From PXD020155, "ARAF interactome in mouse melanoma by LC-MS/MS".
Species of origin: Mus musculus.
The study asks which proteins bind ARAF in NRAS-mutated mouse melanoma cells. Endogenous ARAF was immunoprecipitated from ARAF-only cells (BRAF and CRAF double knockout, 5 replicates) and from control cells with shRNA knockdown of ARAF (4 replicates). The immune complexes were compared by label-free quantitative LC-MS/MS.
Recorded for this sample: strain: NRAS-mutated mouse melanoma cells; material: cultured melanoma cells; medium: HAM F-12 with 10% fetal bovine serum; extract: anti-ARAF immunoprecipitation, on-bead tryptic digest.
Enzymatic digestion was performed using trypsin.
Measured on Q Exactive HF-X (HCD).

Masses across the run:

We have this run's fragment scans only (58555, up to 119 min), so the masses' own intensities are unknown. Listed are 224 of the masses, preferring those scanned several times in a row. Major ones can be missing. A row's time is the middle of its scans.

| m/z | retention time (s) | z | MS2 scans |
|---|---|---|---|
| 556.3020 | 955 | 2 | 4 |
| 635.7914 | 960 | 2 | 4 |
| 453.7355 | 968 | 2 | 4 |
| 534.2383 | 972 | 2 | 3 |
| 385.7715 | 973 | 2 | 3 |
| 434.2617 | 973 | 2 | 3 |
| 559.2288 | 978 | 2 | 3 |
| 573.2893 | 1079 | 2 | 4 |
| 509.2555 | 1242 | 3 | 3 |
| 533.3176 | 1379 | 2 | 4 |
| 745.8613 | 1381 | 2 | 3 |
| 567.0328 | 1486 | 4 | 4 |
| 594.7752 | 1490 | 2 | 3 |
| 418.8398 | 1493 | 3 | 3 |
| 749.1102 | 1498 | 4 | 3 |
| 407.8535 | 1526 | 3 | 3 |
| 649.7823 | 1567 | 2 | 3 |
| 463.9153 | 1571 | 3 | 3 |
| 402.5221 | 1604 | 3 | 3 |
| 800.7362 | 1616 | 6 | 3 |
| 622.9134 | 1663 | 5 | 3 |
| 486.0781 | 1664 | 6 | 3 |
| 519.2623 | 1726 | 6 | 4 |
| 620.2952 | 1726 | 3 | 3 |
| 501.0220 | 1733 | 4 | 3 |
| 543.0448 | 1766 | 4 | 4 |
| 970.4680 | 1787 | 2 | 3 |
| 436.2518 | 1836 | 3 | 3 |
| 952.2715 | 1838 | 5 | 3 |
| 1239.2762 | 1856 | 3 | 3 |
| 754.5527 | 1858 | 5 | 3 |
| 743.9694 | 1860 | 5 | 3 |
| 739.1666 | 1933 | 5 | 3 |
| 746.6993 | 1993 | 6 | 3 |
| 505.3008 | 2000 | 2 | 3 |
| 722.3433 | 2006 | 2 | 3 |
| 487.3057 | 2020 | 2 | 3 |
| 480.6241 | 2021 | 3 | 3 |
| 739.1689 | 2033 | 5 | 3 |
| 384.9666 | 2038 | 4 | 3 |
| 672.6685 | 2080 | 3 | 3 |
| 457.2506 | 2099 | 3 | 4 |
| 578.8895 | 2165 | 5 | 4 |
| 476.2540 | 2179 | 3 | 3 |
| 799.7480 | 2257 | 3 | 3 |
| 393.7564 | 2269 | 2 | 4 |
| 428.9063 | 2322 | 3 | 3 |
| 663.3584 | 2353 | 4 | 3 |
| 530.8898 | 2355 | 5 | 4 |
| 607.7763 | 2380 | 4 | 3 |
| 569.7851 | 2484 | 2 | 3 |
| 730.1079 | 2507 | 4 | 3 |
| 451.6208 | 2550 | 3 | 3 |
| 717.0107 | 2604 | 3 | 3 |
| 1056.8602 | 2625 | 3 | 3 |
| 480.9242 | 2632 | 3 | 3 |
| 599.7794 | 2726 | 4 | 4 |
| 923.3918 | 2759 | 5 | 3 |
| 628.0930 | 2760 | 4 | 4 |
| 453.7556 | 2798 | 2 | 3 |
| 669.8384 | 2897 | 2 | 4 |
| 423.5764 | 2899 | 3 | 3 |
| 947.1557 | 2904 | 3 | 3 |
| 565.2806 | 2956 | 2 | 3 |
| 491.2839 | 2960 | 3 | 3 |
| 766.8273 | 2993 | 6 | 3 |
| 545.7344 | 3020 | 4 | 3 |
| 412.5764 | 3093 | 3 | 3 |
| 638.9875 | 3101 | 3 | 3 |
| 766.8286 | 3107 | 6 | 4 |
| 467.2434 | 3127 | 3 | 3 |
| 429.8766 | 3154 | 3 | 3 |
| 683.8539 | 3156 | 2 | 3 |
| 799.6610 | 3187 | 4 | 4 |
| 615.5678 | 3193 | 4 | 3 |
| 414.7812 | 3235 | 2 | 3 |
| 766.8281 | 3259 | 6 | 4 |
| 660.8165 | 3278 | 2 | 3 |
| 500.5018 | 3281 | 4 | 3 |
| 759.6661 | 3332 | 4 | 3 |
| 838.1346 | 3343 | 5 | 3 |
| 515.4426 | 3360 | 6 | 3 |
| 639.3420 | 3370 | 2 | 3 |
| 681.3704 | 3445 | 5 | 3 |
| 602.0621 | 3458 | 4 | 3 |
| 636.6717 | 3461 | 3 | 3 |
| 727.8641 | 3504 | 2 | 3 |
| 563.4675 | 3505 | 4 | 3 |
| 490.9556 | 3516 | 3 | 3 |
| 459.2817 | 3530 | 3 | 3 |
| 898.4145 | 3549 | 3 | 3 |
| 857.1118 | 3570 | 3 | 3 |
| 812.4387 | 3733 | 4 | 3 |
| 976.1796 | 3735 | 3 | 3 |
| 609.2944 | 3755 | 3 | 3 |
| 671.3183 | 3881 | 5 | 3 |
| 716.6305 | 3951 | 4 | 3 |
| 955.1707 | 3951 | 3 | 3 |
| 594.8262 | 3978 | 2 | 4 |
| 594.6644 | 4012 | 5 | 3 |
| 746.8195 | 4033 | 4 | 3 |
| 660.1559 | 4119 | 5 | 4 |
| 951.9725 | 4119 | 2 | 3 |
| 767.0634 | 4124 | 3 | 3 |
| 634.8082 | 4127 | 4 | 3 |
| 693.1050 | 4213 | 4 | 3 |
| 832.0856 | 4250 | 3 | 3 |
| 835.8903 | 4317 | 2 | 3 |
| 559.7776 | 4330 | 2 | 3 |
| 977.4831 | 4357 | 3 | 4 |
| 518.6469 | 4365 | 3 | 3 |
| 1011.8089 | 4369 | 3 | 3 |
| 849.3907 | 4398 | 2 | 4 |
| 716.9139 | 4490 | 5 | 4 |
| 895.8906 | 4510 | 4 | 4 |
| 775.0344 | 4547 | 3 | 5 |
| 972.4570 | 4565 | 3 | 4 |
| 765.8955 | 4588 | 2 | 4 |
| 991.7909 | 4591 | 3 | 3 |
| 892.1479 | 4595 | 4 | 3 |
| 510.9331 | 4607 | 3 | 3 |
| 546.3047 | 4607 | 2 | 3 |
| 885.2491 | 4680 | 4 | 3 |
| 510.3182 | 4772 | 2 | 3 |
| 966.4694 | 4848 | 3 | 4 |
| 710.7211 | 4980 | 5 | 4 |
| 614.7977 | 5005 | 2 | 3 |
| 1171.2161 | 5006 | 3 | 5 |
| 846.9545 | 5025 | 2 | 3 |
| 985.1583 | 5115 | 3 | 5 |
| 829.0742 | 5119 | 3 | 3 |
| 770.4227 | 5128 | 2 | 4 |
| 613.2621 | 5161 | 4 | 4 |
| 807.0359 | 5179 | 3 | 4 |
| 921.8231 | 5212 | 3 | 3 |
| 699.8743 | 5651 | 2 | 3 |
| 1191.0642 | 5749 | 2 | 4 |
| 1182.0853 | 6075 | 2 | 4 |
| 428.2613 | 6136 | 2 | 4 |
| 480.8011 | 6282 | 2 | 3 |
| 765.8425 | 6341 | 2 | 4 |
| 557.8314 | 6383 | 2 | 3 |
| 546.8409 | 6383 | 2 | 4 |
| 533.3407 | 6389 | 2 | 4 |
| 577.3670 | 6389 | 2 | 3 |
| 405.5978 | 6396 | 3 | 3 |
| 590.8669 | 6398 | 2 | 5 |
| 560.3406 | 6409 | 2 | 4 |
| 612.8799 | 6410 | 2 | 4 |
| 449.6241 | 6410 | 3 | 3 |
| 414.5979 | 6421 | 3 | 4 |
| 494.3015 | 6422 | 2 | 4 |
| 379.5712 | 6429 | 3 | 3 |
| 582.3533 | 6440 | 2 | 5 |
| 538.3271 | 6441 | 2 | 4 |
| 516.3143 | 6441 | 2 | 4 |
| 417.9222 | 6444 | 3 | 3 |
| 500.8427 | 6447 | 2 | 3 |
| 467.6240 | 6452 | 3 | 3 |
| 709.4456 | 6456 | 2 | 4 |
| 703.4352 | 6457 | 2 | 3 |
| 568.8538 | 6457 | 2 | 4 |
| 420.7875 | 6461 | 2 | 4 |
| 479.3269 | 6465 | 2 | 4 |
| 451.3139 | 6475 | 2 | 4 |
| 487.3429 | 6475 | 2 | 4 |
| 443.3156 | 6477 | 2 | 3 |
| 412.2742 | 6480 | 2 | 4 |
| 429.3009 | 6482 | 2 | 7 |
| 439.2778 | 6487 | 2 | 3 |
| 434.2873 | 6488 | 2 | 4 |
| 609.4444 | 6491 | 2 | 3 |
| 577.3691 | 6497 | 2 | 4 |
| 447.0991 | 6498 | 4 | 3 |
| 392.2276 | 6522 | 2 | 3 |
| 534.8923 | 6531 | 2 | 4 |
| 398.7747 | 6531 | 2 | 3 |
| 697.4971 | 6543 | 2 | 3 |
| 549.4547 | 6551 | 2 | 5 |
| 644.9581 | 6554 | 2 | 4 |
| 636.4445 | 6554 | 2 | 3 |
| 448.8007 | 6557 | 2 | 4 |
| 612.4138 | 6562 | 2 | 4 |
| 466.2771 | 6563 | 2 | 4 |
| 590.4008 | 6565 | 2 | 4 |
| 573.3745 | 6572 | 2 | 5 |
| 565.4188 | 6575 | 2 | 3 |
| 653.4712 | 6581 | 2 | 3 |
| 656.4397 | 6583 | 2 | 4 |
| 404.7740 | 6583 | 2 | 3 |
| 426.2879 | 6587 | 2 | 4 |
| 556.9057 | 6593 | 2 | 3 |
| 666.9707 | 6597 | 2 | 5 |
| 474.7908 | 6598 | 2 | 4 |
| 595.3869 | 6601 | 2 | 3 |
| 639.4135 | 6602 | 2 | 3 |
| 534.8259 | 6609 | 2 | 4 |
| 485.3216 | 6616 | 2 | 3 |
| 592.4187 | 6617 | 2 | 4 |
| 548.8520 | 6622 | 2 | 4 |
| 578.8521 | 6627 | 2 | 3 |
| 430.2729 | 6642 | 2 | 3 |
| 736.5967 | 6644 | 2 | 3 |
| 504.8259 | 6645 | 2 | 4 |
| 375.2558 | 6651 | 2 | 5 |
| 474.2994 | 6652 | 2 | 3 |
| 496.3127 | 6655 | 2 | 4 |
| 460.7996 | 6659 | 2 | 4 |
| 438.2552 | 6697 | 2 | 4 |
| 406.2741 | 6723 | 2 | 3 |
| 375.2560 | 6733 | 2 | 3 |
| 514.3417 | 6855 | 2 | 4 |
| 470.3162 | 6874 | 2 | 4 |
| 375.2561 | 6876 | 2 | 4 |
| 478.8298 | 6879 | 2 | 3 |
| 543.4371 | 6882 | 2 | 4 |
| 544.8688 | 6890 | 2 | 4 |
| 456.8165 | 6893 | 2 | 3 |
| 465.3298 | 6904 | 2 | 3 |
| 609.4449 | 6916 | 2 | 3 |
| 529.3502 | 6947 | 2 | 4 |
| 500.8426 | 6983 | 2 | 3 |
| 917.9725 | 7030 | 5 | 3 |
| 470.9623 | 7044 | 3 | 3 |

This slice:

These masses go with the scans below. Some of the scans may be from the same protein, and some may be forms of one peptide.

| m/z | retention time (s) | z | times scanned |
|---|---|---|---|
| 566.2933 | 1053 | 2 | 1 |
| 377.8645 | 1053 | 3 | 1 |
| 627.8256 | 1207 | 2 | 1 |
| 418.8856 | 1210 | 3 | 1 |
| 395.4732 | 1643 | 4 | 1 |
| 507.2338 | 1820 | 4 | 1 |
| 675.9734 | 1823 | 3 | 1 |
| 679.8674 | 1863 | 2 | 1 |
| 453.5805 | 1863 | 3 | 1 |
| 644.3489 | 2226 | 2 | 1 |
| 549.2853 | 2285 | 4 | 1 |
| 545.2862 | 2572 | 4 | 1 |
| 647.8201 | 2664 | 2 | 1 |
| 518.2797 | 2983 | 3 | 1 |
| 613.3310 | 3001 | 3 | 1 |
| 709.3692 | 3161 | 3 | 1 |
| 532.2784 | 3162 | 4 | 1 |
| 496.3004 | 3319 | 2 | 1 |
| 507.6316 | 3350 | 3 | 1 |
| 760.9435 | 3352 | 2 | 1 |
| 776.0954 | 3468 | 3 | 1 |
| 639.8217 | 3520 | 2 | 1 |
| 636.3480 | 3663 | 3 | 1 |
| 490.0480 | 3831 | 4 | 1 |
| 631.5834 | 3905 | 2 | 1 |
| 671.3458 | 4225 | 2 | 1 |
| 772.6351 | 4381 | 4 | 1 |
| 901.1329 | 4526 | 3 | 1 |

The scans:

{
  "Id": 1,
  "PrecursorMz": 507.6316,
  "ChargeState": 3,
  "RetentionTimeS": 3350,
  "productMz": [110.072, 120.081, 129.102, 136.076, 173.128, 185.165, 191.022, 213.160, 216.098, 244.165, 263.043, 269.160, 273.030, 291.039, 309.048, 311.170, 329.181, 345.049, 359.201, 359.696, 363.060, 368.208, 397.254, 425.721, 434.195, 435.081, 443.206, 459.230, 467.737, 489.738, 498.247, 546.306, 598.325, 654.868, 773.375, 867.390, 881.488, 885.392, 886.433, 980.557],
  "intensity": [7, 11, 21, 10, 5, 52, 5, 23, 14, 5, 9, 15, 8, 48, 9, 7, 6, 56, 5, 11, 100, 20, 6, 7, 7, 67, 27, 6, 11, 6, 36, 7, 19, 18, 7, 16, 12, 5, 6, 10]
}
Peak labels: 110.07 (Imm-H), 185.17 (a2), 213.16 (b2), 269.16 (y2), 311.17 (int(LSQ-H2O)), 329.18 (int(LSQ)), 397.25 (y3), 598.33 (y10++), 654.87 (y11++), 881.49 (y7), 980.56 (y8)
Best hit: IVLSQVNEIQKHI, 99%
Protein: Keratin, type I cytoskeletal 23 (Krt23, Q99PS0) (or a close relative), a common contaminant

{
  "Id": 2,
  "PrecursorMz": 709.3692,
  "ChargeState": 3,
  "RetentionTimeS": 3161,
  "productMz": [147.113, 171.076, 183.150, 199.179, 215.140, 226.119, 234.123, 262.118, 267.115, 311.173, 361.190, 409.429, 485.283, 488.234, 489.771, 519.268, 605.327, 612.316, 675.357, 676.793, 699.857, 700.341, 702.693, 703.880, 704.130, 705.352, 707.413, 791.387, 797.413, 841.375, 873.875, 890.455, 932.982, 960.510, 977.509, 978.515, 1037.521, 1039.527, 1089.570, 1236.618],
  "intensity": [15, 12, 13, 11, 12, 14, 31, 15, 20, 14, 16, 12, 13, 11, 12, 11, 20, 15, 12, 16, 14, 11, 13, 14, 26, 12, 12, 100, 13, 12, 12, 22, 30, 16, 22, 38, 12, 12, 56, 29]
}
Peak labels: 147.11 (y1), 234.12 (a2), 262.12 (b2), 361.19 (b3), 519.27 (y10++), 605.33 (y6), 705.35 (y14++), 791.39 (y8), 890.46 (y9), 932.98 (y18++), 960.51 (b9), 1037.52 (y10), 1089.57 (b10), 1236.62 (b11)
Best hit: NFVTRVSVGEFVGEGEGKSK, 90%
Protein: Double-stranded RNA-binding protein Staufen homolog 1 (Stau1, Q9Z108)

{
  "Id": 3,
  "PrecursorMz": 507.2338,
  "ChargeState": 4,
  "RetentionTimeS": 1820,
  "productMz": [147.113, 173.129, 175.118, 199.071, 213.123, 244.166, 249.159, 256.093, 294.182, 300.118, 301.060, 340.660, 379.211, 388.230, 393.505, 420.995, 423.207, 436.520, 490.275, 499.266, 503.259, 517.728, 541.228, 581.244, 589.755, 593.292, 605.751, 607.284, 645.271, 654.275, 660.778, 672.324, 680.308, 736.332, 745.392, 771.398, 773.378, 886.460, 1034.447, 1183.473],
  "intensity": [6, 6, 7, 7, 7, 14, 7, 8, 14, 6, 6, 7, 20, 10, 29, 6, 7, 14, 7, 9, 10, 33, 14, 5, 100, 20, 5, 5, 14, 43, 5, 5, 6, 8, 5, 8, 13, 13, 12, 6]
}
Peak labels: 147.11 (y1), 294.18 (y2), 340.66 (b5++), 423.21 (b3), 593.29 (y5), 660.78 (b10++), 680.31 (b5), 1183.47 (b9)
Best hit: RHEQEMEENHLPSDFK, 90%
Protein: Keratin, type I cytoskeletal 23 (Krt23, Q99PS0) (or a close relative), a common contaminant

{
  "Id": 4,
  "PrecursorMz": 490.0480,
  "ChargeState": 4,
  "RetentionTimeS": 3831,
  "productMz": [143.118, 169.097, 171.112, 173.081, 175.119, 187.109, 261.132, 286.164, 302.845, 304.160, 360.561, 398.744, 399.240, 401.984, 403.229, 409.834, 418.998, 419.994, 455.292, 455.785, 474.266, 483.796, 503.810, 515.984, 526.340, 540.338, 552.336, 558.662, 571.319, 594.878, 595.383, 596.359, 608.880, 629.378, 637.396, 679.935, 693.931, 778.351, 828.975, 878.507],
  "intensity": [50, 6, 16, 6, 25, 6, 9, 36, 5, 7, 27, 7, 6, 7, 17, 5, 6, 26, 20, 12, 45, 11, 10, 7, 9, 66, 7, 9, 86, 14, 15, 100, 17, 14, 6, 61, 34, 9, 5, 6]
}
Peak labels: 143.12 (a2), 169.10 (int(PA)), 171.11 (b2), 175.12 (y1), 286.16 (y5++), 304.16 (y2), 360.56 (b9+++), 403.23 (y3), 474.27 (y4), 483.80 (b8++), 540.34 (b9++), 558.66 (y14+++), 571.32 (y5), 596.36 (y15+++), 629.38 (y16+++), 637.40 (b11++), 693.93 (b12++), 828.98 (y14-NH3++), 878.51 (y8)
Best hit: AVLEQLRRLPPLPAVER, 99%
Protein: Double-stranded RNA-binding protein Staufen homolog 1 (Stau1, Q9Z108)

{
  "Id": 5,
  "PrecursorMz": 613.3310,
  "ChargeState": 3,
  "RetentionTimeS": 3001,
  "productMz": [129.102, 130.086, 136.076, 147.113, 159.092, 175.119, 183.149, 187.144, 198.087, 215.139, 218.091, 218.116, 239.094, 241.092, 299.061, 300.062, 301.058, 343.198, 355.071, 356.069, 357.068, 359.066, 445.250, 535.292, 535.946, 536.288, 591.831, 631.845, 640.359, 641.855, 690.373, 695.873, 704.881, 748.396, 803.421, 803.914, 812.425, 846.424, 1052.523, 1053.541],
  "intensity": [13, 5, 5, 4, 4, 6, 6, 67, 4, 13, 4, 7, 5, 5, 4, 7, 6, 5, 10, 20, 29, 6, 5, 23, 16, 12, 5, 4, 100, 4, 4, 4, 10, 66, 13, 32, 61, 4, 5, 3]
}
Peak labels: 175.12 (y1), 187.14 (a2), 215.14 (b2), 343.20 (b3), 445.25 (y4), 535.29 (y9++), 591.83 (y10++), 631.85 (y11-NH3++), 640.36 (y11++), 695.87 (y12-H2O++), 704.88 (y12++), 748.40 (y13++), 803.42 (y14-H2O++), 812.43 (y14++)
Best hit: TLQSEPLPERLEVNGR, 99%
Protein: Double-stranded RNA-binding protein Staufen homolog 1 (Stau1, Q9Z108)

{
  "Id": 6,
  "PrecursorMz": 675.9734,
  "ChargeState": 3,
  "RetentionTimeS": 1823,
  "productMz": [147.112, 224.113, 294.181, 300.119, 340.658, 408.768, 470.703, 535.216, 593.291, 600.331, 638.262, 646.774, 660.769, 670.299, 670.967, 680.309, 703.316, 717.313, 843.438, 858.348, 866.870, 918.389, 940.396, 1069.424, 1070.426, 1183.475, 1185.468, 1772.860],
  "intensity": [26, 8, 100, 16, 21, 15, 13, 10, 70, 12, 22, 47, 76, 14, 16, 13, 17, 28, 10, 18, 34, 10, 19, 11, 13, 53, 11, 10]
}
The same neutral mass as scan 3, in a different charge state and at about the same time. The peaks in common include scan 3's b5, b5++, b9, b10++, y1, y2 and y5.
Peak labels: 147.11 (y1), 294.18 (y2), 300.12 (int(PSD)), 340.66 (b5++), 470.70 (b7++), 535.22 (b8++), 593.29 (y5), 660.77 (b10++), 670.30 (precursor-NH3+++), 680.31 (b5), 717.31 (b11++), 843.44 (y7), 858.35 (b14-NH3++), 866.87 (b14++), 940.40 (b7), 1069.42 (b8), 1070.43 (b8 isotope), 1183.48 (b9)
Best hit: RHEQEMEENHLPSDFK, 99%
Protein: Keratin, type I cytoskeletal 23 (Krt23, Q99PS0) (or a close relative), a common contaminant

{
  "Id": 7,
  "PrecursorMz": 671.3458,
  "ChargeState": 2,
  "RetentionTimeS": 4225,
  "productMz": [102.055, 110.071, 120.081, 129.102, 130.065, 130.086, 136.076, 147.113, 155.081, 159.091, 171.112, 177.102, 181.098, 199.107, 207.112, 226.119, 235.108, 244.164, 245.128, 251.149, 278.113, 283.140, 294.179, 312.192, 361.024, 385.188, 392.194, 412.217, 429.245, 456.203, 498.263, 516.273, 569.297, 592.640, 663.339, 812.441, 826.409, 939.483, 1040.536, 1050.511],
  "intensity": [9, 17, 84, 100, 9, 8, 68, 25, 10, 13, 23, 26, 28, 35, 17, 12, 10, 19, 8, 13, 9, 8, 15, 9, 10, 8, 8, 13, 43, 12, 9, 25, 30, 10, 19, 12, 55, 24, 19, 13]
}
Peak labels: 120.08 (Imm-F), 129.10 (y1-H2O), 130.09 (y1-NH3), 136.08 (Imm-Y), 147.11 (y1), 171.11 (int(PT-CO)), 177.10 (a2), 181.10 (int(PT-H2O)), 199.11 (int(PT)), 207.11 (int(FS-CO)), 235.11 (int(FS)), 245.13 (int(FP)), 283.14 (int(PAN)), 294.18 (int(PTI-H2O)), 312.19 (int(PTI)), 385.19 (b4-H2O), 412.22 (y4-NH3), 429.25 (y4), 498.26 (b5-H2O), 516.27 (b5), 569.30 (y10++), 663.34 (y6), 826.41 (b7), 939.48 (y8), 1040.54 (y9)
Best hit: GFPTIYFSPANK, 99%
Protein: Protein disulfide-isomerase A3 (Pdia3, P27773)

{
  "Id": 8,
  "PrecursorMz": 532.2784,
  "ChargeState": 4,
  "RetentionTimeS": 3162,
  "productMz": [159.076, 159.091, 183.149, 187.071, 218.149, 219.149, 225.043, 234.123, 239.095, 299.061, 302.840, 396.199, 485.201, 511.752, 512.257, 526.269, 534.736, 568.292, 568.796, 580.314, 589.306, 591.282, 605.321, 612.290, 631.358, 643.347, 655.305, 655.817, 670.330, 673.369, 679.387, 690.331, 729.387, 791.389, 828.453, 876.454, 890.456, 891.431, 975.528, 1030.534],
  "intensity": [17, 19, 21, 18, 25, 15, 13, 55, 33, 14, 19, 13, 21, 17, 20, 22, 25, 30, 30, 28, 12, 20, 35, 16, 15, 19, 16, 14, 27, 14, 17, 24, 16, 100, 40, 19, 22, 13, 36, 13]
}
Same neutral mass as scan 2, at another charge and at about the same time. Recurring here: scan 2's y6, y8 and y9.
Peak labels: 234.12 (a2), 396.20 (y8++), 589.31 (y17+++), 605.32 (y6), 612.29 (y12++), 791.39 (y8), 890.46 (y9)
Best hit: NFVTRVSVGEFVGEGEGKSK, 90%
Protein: Double-stranded RNA-binding protein Staufen homolog 1 (Stau1, Q9Z108)

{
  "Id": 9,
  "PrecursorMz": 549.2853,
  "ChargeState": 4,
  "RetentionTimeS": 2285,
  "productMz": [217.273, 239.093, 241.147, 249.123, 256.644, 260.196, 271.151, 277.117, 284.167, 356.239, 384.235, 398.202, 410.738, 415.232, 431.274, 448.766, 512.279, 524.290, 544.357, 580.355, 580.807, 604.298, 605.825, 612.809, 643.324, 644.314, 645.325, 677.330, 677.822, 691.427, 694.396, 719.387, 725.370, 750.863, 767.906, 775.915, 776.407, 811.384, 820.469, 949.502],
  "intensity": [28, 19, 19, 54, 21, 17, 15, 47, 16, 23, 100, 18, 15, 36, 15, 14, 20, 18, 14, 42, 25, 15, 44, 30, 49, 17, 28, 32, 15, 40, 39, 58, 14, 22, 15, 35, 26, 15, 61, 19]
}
Peak labels: 241.15 (b4++), 271.15 (b2), 277.12 (y2-NH3), 356.24 (a3), 384.24 (b3), 580.36 (b5), 580.81 (y11-CH4SO++), 604.30 (y16+++), 612.81 (y11++), 677.33 (y12++), 694.40 (b6), 750.86 (y13++), 776.41 (b14-H2O++)
Best hit: RNLPVNFEVARESGPPHM[Oxidation]K, 90%
Protein: Double-stranded RNA-binding protein Staufen homolog 1 (Stau1, Q9Z108)
Probably mixed in: FEEFLQRK (2+), giving 431.27 (y3), 544.36 (y4), 691.43 (y5), 820.47 (y6), 949.50 (y7)

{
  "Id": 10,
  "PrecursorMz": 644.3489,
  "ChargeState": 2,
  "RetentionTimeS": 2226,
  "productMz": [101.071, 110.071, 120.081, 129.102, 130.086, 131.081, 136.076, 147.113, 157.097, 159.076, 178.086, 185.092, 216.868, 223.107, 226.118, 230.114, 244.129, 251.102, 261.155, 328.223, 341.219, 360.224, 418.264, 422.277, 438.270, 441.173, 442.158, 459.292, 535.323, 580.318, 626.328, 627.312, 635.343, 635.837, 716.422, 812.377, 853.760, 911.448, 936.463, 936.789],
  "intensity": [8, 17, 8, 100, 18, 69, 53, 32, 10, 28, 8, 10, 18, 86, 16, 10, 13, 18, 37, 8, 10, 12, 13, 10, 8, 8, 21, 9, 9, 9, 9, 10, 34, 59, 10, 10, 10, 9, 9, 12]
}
Peak labels: 101.07 (a1), 129.10 (y1-H2O), 130.09 (y1-NH3), 147.11 (y1), 230.11 (b2), 459.29 (y4), 580.32 (y10++), 635.34 (precursor-H2O++), 635.84 (precursor-NH3++), 716.42 (y6), 812.38 (b7-NH3)
Best hit: QTNLDEKQLAK, 75% or other, 25%
Protein: SH3 and multiple ankyrin repeat domains protein 1 (Shank1, D3YZU1), if the peptide is right

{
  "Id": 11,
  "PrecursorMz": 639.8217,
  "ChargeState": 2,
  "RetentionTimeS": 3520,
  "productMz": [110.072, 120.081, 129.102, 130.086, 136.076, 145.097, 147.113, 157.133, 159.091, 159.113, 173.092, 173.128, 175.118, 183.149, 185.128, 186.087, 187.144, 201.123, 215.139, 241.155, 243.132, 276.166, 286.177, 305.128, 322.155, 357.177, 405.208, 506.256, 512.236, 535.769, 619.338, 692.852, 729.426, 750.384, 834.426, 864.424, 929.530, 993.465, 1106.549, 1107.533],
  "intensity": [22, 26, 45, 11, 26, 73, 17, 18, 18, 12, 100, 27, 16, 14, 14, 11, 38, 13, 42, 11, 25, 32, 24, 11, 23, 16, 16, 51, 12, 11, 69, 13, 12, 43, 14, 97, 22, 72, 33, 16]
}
Peak labels: 145.10 (a2), 157.13 (int(AL-CO)), 173.09 (b2), 175.12 (y1), 185.13 (int(AL)), 187.14 (int(LT-CO)), 215.14 (int(LT)), 243.13 (int(LE)), 276.17 (y2), 286.18 (b3), 357.18 (int(LEN)), 405.21 (y3), 506.26 (y4), 512.24 (b5-NH3), 619.34 (y5), 750.38 (y6), 864.42 (y7), 993.47 (y8), 1106.55 (y9)
Best hit: TALENMLTETR, 99%
Protein: Keratin, type I cytoskeletal 23 (Krt23, Q99PS0) (or a close relative), a common contaminant

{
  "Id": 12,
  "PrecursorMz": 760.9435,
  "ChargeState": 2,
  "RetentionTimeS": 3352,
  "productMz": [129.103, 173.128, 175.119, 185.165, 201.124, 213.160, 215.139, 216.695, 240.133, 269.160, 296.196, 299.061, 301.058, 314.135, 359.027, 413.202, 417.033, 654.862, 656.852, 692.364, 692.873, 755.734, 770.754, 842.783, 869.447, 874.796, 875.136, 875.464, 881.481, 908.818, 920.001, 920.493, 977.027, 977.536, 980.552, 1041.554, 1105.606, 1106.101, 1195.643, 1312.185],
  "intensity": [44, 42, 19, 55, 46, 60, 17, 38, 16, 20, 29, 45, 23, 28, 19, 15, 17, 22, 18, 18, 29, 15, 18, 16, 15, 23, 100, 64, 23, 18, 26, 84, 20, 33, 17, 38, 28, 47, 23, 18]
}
Same neutral mass as scan 1, in a different charge state and at about the same time. Shared peaks include that scan's b2, y2, y7, y8 and y11++.
Peak labels: 185.17 (a2), 213.16 (b2), 269.16 (y2), 654.86 (y11++), 881.48 (y7), 980.55 (y8), 1195.64 (y10)
Best hit: IVLSQVNEIQKHI, 90%
Protein: Keratin, type I cytoskeletal 23 (Krt23, Q99PS0) (or a close relative), a common contaminant

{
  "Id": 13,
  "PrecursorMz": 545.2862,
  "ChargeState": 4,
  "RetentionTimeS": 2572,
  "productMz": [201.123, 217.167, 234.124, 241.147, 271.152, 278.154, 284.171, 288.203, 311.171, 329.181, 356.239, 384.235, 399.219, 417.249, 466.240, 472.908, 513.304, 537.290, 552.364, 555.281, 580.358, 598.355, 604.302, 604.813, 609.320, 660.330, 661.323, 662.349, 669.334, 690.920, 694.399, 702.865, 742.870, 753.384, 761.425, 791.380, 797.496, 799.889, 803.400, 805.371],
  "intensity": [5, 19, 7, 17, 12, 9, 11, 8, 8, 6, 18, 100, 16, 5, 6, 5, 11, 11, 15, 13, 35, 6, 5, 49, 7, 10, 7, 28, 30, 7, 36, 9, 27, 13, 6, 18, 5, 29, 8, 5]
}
Compared with scan 9, this peptide measures about 16.00 Da lighter. Shared peaks include scan 9's b2, b3, b4++, b5 and b6. Shifted by that mass, divided by the ion's charge: scan 9's y11++ to 604.81, y12++ to 669.33, y13++ to 742.87.
Peak labels: 241.15 (b4++), 271.15 (b2), 278.15 (y2), 311.17 (int(PVN)), 356.24 (a3), 384.24 (b3), 552.36 (a5), 555.28 (y10++), 580.36 (b5), 604.81 (y11++), 609.32 (y5), 660.33 (y12-H2O++), 669.33 (y12++), 694.40 (b6), 742.87 (y13++), 791.38 (y14-NH3++), 799.89 (y14++)
Best hit: RNLPVNFEVARESGPPHMK, 99%
Protein: Double-stranded RNA-binding protein Staufen homolog 1 (Stau1, Q9Z108)

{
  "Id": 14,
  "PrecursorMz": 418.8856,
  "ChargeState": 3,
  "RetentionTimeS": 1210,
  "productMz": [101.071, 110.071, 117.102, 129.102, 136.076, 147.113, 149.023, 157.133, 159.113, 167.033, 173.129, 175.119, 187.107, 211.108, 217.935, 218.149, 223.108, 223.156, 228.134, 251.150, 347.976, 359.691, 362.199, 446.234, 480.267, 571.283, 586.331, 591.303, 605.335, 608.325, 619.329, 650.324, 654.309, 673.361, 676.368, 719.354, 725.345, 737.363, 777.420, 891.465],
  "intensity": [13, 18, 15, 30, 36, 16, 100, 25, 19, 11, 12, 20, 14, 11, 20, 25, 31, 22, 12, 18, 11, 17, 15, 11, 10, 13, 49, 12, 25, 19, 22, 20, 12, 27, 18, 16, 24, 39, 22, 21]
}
Peak labels: 136.08 (Imm-Y), 173.13 (a2), 175.12 (y1), 446.23 (y8++), 571.28 (y10++), 605.34 (y5), 676.37 (y6), 777.42 (y7), 891.47 (y8)
Best hit: LSYNTASNKTR, 99%
Protein: Large ribosomal subunit protein eL34 (Rpl34, Q9D1R9)

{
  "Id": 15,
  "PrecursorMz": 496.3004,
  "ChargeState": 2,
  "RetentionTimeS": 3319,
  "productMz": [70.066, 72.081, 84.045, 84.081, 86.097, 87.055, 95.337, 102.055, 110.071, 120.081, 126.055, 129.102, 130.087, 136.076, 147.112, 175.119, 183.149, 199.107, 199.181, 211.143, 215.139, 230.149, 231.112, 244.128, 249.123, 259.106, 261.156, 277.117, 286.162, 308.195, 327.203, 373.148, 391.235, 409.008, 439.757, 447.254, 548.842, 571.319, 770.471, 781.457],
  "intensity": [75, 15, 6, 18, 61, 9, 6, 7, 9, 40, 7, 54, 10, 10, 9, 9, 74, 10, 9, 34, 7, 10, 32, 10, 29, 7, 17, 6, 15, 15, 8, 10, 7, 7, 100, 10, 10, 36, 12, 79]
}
Relative to scan 4, this peptide measures about 965.58 Da lighter. Shared peaks include that scan's y1, y5 and y5++.
Peak labels: 70.07 (Imm-P), 72.08 (Imm-V), 84.05 (Imm-E-H2O), 86.10 (Imm-L/I), 102.06 (Imm-E), 175.12 (y1), 183.15 (a2), 211.14 (b2), 286.16 (y5++), 308.20 (b3), 391.24 (y7++), 439.76 (y8++), 571.32 (y5), 781.46 (y7)
Best hit: LPPLPAVER, 95%
Protein: Double-stranded RNA-binding protein Staufen homolog 1 (Stau1, Q9Z108)

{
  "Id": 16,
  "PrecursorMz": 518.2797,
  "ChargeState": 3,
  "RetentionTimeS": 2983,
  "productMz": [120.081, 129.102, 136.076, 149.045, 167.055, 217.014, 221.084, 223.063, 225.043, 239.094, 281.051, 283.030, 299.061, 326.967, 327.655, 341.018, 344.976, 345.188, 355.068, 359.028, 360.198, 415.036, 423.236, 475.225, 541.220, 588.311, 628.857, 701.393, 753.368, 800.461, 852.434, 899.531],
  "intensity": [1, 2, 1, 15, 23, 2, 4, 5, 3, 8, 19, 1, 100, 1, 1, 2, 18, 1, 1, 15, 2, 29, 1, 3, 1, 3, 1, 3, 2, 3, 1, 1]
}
Peak labels: 327.66 (b6++), 360.20 (y3), 475.23 (y4), 541.22 (b5), 588.31 (y5), 701.39 (y6), 753.37 (b7), 800.46 (y7), 852.43 (b8), 899.53 (y8)
Best hit: M[Oxidation]ANAHIVVLIDNAR, 90%
Protein: Keratin, type I cytoskeletal 23 (Krt23, Q99PS0) (or a close relative), a common contaminant

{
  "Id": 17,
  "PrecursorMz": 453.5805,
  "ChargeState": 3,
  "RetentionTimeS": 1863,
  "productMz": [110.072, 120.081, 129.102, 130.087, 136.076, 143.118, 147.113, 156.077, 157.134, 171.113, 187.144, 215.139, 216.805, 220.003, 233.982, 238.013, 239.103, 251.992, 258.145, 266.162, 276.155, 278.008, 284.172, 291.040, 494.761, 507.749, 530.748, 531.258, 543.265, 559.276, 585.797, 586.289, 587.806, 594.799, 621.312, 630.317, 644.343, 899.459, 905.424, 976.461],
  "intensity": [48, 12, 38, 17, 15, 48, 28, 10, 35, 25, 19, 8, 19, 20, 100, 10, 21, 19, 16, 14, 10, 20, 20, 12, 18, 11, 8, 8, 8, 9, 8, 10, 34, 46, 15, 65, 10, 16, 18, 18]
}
Peak labels: 129.10 (y1-H2O), 130.09 (y1-NH3), 147.11 (y1), 157.13 (a2), 258.15 (y2-H2O), 276.16 (y2), 531.26 (y9++), 587.81 (y10++), 644.34 (y11++), 905.42 (y8)
Best hit: ALIRSQELGDEK, 99%
Protein: Inhibitor of growth protein 1 (Ing1, Q9QXV3)

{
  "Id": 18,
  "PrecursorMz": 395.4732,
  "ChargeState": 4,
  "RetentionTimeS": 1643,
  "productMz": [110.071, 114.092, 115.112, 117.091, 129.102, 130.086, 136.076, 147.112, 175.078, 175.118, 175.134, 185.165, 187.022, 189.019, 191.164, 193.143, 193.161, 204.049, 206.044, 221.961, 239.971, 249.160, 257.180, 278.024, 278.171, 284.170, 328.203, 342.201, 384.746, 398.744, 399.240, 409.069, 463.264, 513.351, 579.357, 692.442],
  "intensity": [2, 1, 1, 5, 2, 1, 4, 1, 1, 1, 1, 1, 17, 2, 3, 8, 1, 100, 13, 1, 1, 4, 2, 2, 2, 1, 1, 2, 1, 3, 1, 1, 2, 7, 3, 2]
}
Peak labels: 110.07 (Imm-H), 129.10 (y1-H2O), 130.09 (y1-NH3), 147.11 (y1), 278.17 (b4++), 284.17 (y2), 342.20 (b5++), 398.74 (b6++), 399.24 (b3), 463.26 (b7++)
Best hit: REIRQLEQELHK, 90%
Protein: Microspherule protein 1 (Mcrs1, Q99L90)

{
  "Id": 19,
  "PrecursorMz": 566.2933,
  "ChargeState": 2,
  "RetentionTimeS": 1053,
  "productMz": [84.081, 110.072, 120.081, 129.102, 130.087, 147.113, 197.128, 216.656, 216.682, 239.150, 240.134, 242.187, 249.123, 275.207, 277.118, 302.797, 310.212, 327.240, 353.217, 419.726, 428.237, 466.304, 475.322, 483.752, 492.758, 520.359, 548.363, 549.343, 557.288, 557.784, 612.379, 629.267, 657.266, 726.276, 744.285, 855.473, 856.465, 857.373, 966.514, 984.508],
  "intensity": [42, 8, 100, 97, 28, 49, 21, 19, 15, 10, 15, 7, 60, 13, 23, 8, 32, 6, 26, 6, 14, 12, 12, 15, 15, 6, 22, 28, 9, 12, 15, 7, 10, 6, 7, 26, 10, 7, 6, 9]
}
Peak labels: 84.08 (Imm-K-NH3), 110.07 (Imm-H), 120.08 (Imm-F), 129.10 (y1-H2O), 130.09 (y1-NH3), 147.11 (y1), 242.19 (int(LK)), 249.12 (a2), 275.21 (y2), 277.12 (b2), 419.73 (y7-NH3++), 428.24 (y7++), 475.32 (y4), 483.75 (y8-H2O++), 492.76 (y8++), 557.29 (precursor-H2O++), 557.78 (precursor-NH3++), 612.38 (y5), 629.27 (a5), 657.27 (b5), 726.28 (b6-H2O), 744.29 (b6), 855.47 (y7), 857.37 (b7), 966.51 (y8-H2O), 984.51 (y8)
Best hit: FENEHSLKK, 99%
Protein: Keratin, type I cytoskeletal 23 (Krt23, Q99PS0) (or a close relative), a common contaminant

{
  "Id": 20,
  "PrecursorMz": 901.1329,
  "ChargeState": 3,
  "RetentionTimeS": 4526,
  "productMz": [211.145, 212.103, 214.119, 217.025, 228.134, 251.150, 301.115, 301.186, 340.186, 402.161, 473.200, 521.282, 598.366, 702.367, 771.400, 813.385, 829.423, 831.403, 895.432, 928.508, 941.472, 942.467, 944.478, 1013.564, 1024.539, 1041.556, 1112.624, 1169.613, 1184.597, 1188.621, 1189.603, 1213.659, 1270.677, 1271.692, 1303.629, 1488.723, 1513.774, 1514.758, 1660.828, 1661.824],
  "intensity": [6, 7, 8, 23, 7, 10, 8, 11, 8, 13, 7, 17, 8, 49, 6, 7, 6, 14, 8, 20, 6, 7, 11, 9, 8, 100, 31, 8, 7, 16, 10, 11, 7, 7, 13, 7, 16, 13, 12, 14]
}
Peak labels: 211.15 (int(PL)), 214.12 (b2), 228.13 (int(QV)), 301.12 (int(GQD)), 340.19 (int(PLE)), 402.16 (int(TGQD)), 521.28 (y9++), 702.37 (y6), 813.39 (y7-H2O), 829.42 (b7), 831.40 (y7), 928.51 (b8), 944.48 (y8), 1024.54 (y9-NH3), 1041.56 (y9), 1112.62 (b10), 1188.62 (y10), 1213.66 (b11), 1270.68 (b12), 1303.63 (y11), 1488.72 (y13), 1513.77 (b14), 1660.83 (b15), 1661.82 (b15 isotope)
Best hit: VNMTVRQVLATGQDFPLEPVEETK, 99%
Protein: Nucleic acid dioxygenase ALKBH1 (Alkbh1, P0CB42)

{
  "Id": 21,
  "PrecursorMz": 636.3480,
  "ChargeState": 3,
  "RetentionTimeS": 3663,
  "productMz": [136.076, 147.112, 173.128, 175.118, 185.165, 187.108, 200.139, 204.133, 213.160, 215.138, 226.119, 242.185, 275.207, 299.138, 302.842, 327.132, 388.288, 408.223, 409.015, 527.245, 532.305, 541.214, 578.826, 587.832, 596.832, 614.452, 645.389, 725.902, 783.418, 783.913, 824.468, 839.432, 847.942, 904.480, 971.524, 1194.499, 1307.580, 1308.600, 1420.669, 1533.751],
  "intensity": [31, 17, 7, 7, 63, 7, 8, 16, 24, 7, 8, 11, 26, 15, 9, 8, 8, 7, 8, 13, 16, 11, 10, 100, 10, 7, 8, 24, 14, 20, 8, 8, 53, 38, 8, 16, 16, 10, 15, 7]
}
Peak labels: 136.08 (Imm-Y), 147.11 (y1), 185.17 (a2), 213.16 (b2), 242.19 (int(IK)), 275.21 (y2), 388.29 (y3), 614.45 (y5), 725.90 (y11++), 783.42 (y12++), 783.91 (y12++ isotope), 839.43 (y13-NH3++), 847.94 (y13++), 904.48 (y14++)
Best hit: VLEDMRQEYELIIKK, 99%
Protein: Keratin, type I cytoskeletal 23 (Krt23, Q99PS0) (or a close relative), a common contaminant

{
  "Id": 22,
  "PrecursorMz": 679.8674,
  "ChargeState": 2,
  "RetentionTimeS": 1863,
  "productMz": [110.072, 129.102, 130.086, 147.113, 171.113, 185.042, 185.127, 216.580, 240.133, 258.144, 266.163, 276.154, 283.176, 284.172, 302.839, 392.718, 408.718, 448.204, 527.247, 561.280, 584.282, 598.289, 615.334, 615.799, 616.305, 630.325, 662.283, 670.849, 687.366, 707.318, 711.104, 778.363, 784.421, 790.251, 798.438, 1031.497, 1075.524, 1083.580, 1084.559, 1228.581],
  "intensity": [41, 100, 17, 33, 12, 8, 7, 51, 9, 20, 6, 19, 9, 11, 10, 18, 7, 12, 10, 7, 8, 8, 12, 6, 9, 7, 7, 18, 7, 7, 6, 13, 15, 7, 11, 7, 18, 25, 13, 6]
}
Peak labels: 129.10 (y1-H2O), 130.09 (y1-NH3), 147.11 (y1), 185.13 (b2), 258.14 (y2-H2O), 276.15 (y2), 448.20 (y4), 561.28 (y5), 670.85 (precursor-H2O++), 798.44 (b7), 1083.58 (b10)
Best hit: ALIRSQELGDEK, 90%
Protein: Inhibitor of growth protein 1 (Ing1, Q9QXV3)

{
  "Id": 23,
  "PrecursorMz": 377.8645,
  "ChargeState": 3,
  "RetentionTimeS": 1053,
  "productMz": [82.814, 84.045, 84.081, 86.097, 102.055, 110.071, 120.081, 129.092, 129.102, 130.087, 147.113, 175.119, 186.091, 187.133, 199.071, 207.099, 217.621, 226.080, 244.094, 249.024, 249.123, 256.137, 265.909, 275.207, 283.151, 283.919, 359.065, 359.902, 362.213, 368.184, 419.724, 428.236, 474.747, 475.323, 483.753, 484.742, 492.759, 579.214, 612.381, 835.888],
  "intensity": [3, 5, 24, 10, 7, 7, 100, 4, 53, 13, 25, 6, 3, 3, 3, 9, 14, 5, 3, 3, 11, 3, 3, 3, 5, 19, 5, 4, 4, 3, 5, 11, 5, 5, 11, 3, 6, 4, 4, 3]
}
Same neutral mass as scan 19, in a different charge state and at about the same time. Recurring here: that scan's y1, y2, y4, y5, y7++ and y8++.
Peak labels: 84.05 (Imm-E-H2O), 84.08 (Imm-K-NH3), 86.10 (Imm-L/I), 102.06 (Imm-E), 110.07 (Imm-H), 120.08 (Imm-F), 129.10 (y1-H2O), 130.09 (y1-NH3), 147.11 (y1), 226.08 (int(EN-H2O)), 244.09 (int(EN)), 249.12 (a2), 275.21 (y2), 362.21 (y6-H2O++), 419.72 (y7-NH3++), 428.24 (y7++), 475.32 (y4), 483.75 (y8-H2O++), 492.76 (y8++), 612.38 (y5)
Best hit: FENEHSLKK, 99%
Protein: Keratin, type I cytoskeletal 23 (Krt23, Q99PS0) (or a close relative), a common contaminant

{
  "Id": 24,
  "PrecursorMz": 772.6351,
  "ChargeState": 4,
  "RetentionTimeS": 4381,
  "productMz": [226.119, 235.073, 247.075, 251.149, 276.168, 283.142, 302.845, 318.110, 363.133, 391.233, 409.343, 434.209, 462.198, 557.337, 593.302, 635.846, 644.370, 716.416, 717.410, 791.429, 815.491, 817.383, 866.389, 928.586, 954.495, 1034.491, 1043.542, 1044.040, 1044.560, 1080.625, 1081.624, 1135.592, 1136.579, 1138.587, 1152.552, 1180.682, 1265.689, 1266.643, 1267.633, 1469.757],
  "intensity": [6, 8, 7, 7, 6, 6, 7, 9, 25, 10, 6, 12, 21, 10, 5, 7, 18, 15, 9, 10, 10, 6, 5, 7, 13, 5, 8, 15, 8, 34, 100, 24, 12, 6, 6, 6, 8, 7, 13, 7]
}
Peak labels: 247.08 (b2), 318.11 (b3), 557.34 (y5), 644.37 (y6), 791.43 (y7), 954.50 (y8), 1043.54 (y18++), 1044.04 (y18++ isotope), 1135.59 (y20++), 1265.69 (y11), 1469.76 (y13)
Best hit: MDATANDVPSPYEVKGFPTIYFSPANKK, 90%
Protein: Protein disulfide-isomerase A3 (Pdia3, P27773)

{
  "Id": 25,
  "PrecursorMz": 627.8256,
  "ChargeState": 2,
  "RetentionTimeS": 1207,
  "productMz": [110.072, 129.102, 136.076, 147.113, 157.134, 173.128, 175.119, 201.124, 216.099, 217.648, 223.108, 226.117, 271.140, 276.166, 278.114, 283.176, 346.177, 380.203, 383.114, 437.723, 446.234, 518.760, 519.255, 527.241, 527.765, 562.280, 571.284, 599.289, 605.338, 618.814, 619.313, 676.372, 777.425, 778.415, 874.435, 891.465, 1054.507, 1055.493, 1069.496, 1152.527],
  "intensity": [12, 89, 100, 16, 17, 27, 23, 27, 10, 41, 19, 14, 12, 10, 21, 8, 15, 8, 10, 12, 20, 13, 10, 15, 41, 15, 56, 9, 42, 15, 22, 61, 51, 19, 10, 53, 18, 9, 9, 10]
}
Same neutral mass as scan 14, in a different charge state and at about the same time. The peaks in common include scan 14's y1, y5, y6, y7, y8, y8++ and y10++.
Peak labels: 136.08 (Imm-Y), 173.13 (a2), 175.12 (y1), 201.12 (b2), 216.10 (int(NT)), 276.17 (y2), 278.11 (int(YN)), 346.18 (b3-H2O), 380.20 (y7-H2O++), 437.72 (y8-NH3++), 446.23 (y8++), 518.76 (y9-H2O++), 519.26 (y9-NH3++), 527.77 (y9++), 562.28 (y10-H2O++), 571.28 (y10++), 605.34 (y5), 618.81 (precursor-H2O++), 619.31 (precursor-NH3++), 676.37 (y6), 777.43 (y7), 874.44 (y8-NH3), 891.47 (y8)
Best hit: LSYNTASNKTR, 99%
Protein: Large ribosomal subunit protein eL34 (Rpl34, Q9D1R9)

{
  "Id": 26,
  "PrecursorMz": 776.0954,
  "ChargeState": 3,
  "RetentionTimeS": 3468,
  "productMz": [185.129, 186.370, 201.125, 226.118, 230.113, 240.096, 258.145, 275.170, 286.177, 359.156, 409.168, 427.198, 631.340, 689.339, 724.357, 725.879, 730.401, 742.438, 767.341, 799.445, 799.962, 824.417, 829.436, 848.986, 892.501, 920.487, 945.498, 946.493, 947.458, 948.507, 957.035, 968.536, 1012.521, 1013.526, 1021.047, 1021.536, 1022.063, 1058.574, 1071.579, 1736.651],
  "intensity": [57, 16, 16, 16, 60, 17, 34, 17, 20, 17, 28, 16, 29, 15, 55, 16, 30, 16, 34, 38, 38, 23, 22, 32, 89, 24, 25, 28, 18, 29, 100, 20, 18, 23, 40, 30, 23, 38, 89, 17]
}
Peak labels: 185.13 (b2), 201.13 (int(LS)), 230.11 (int(TQ)), 258.15 (y2-NH3), 275.17 (y2), 286.18 (b3), 359.16 (int(TQE)), 631.34 (y5), 730.40 (y6), 742.44 (y13++), 799.45 (y14++), 848.99 (y15++), 892.50 (y16++), 945.50 (y8), 946.49 (y8 isotope), 948.51 (y17-NH3++), 957.04 (y17++), 1021.05 (y18++), 1058.57 (y9), 1071.58 (y19++)
Best hit: AITQESVNGRIVLSQVNEIQK, 99%
Protein: Keratin, type I cytoskeletal 23 (Krt23, Q99PS0) (or a close relative), a common contaminant

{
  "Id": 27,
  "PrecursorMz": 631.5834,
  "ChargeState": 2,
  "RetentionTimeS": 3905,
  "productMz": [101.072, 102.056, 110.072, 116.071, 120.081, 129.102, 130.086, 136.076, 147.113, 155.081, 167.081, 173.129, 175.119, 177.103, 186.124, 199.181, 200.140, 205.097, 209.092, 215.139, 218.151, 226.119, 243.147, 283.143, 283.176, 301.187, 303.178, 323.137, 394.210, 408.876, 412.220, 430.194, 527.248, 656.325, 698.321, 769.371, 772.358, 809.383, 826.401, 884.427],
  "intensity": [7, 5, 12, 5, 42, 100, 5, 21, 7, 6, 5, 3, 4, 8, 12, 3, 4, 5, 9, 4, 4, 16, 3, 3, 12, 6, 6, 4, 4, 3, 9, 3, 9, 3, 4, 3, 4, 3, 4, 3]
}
Peak labels: none
Best hit: no confident match

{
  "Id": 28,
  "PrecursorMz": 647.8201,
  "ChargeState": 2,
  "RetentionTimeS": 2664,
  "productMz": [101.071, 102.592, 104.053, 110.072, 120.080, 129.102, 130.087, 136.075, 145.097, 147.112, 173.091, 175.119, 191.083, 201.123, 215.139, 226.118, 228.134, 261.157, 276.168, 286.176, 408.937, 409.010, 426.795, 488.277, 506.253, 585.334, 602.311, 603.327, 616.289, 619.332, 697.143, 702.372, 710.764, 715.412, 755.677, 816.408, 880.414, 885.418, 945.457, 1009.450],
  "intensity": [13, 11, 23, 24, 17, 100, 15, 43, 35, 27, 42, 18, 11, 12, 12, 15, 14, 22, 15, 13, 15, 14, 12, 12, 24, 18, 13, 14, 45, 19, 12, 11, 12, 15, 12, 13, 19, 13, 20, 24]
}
Compared with scan 11, this peptide measures about 16.00 Da heavier. Recurring here: that scan's b2, b3, y1, y2, y4 and y5. Moved by the same mass: scan 11's y7 to 880.41, y8 to 1009.45.
Peak labels: 104.05 (Imm-M), 145.10 (a2), 173.09 (b2), 175.12 (y1), 276.17 (y2), 286.18 (b3), 506.25 (y4), 602.31 (y5-NH3), 619.33 (y5), 702.37 (y6-CH4SO), 880.41 (y7), 945.46 (y8-CH4SO), 1009.45 (y8)
Best hit: TALENM[Oxidation]LTETR, 99%
Protein: Keratin, type I cytoskeletal 23 (Krt23, Q99PS0) (or a close relative), a common contaminant

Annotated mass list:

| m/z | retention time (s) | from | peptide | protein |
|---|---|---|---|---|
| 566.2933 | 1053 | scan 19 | FENEHSLKK | Krt23 (or a close relative), a contaminant |
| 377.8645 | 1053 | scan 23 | FENEHSLKK | Krt23 (or a close relative), a contaminant |
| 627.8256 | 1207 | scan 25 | LSYNTASNKTR | Rpl34 |
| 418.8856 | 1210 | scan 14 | LSYNTASNKTR | Rpl34 |
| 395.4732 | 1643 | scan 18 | REIRQLEQELHK | Mcrs1 |
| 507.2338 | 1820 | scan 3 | RHEQEMEENHLPSDFK | Krt23 (or a close relative), a contaminant |
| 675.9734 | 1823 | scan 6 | RHEQEMEENHLPSDFK | Krt23 (or a close relative), a contaminant |
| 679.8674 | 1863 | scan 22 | ALIRSQELGDEK | Ing1 |
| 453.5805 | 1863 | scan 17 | ALIRSQELGDEK | Ing1 |
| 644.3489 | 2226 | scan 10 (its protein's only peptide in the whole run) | QTNLDEKQLAK (uncertain) | Shank1, if the peptide is right (rests on one peptide) |
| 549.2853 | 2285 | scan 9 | RNLPVNFEVARESGPPHM[Oxidation]K | Stau1 |
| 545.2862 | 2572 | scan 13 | RNLPVNFEVARESGPPHMK | Stau1 |
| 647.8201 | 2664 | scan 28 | TALENM[Oxidation]LTETR | Krt23 (or a close relative), a contaminant |
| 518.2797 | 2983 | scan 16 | M[Oxidation]ANAHIVVLIDNAR | Krt23 (or a close relative), a contaminant |
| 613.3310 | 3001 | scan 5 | TLQSEPLPERLEVNGR | Stau1 |
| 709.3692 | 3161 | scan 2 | NFVTRVSVGEFVGEGEGKSK | Stau1 |
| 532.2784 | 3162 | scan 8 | NFVTRVSVGEFVGEGEGKSK | Stau1 |
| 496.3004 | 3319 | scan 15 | LPPLPAVER | Stau1 |
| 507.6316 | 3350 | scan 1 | IVLSQVNEIQKHI | Krt23 (or a close relative), a contaminant |
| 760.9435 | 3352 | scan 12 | IVLSQVNEIQKHI | Krt23 (or a close relative), a contaminant |
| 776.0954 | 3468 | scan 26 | AITQESVNGRIVLSQVNEIQK | Krt23 (or a close relative), a contaminant |
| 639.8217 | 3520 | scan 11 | TALENMLTETR | Krt23 (or a close relative), a contaminant |
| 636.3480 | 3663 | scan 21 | VLEDMRQEYELIIKK | Krt23 (or a close relative), a contaminant |
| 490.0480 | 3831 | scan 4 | AVLEQLRRLPPLPAVER | Stau1 |
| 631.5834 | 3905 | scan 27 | unassigned | - |
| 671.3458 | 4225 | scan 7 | GFPTIYFSPANK | Pdia3 |
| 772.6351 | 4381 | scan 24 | MDATANDVPSPYEVKGFPTIYFSPANKK | Pdia3 |
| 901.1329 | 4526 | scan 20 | VNMTVRQVLATGQDFPLEPVEETK | Alkbh1 |

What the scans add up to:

- Scans 1, 3, 6, 11, 12, 16, 19, 21, 23, 26 and 28: 7 peptides of Keratin, type I cytoskeletal 23 (Krt23, Q99PS0), a common contaminant. These scans cover residues 138-151, 161-169, 209-224, 240-254, 309-319 and 400-422 of its 422 residues.
- Scans 2, 4, 5, 8, 9, 13 and 15: 5 peptides of Double-stranded RNA-binding protein Staufen homolog 1 (Stau1, Q9Z108). These scans cover residues 71-86, 108-146 and 156-172 of its 487 residues.
- Scans 7 and 24: 2 peptides of Protein disulfide-isomerase A3 (Pdia3, P27773). These scans cover residues 434-461 of its 505 residues.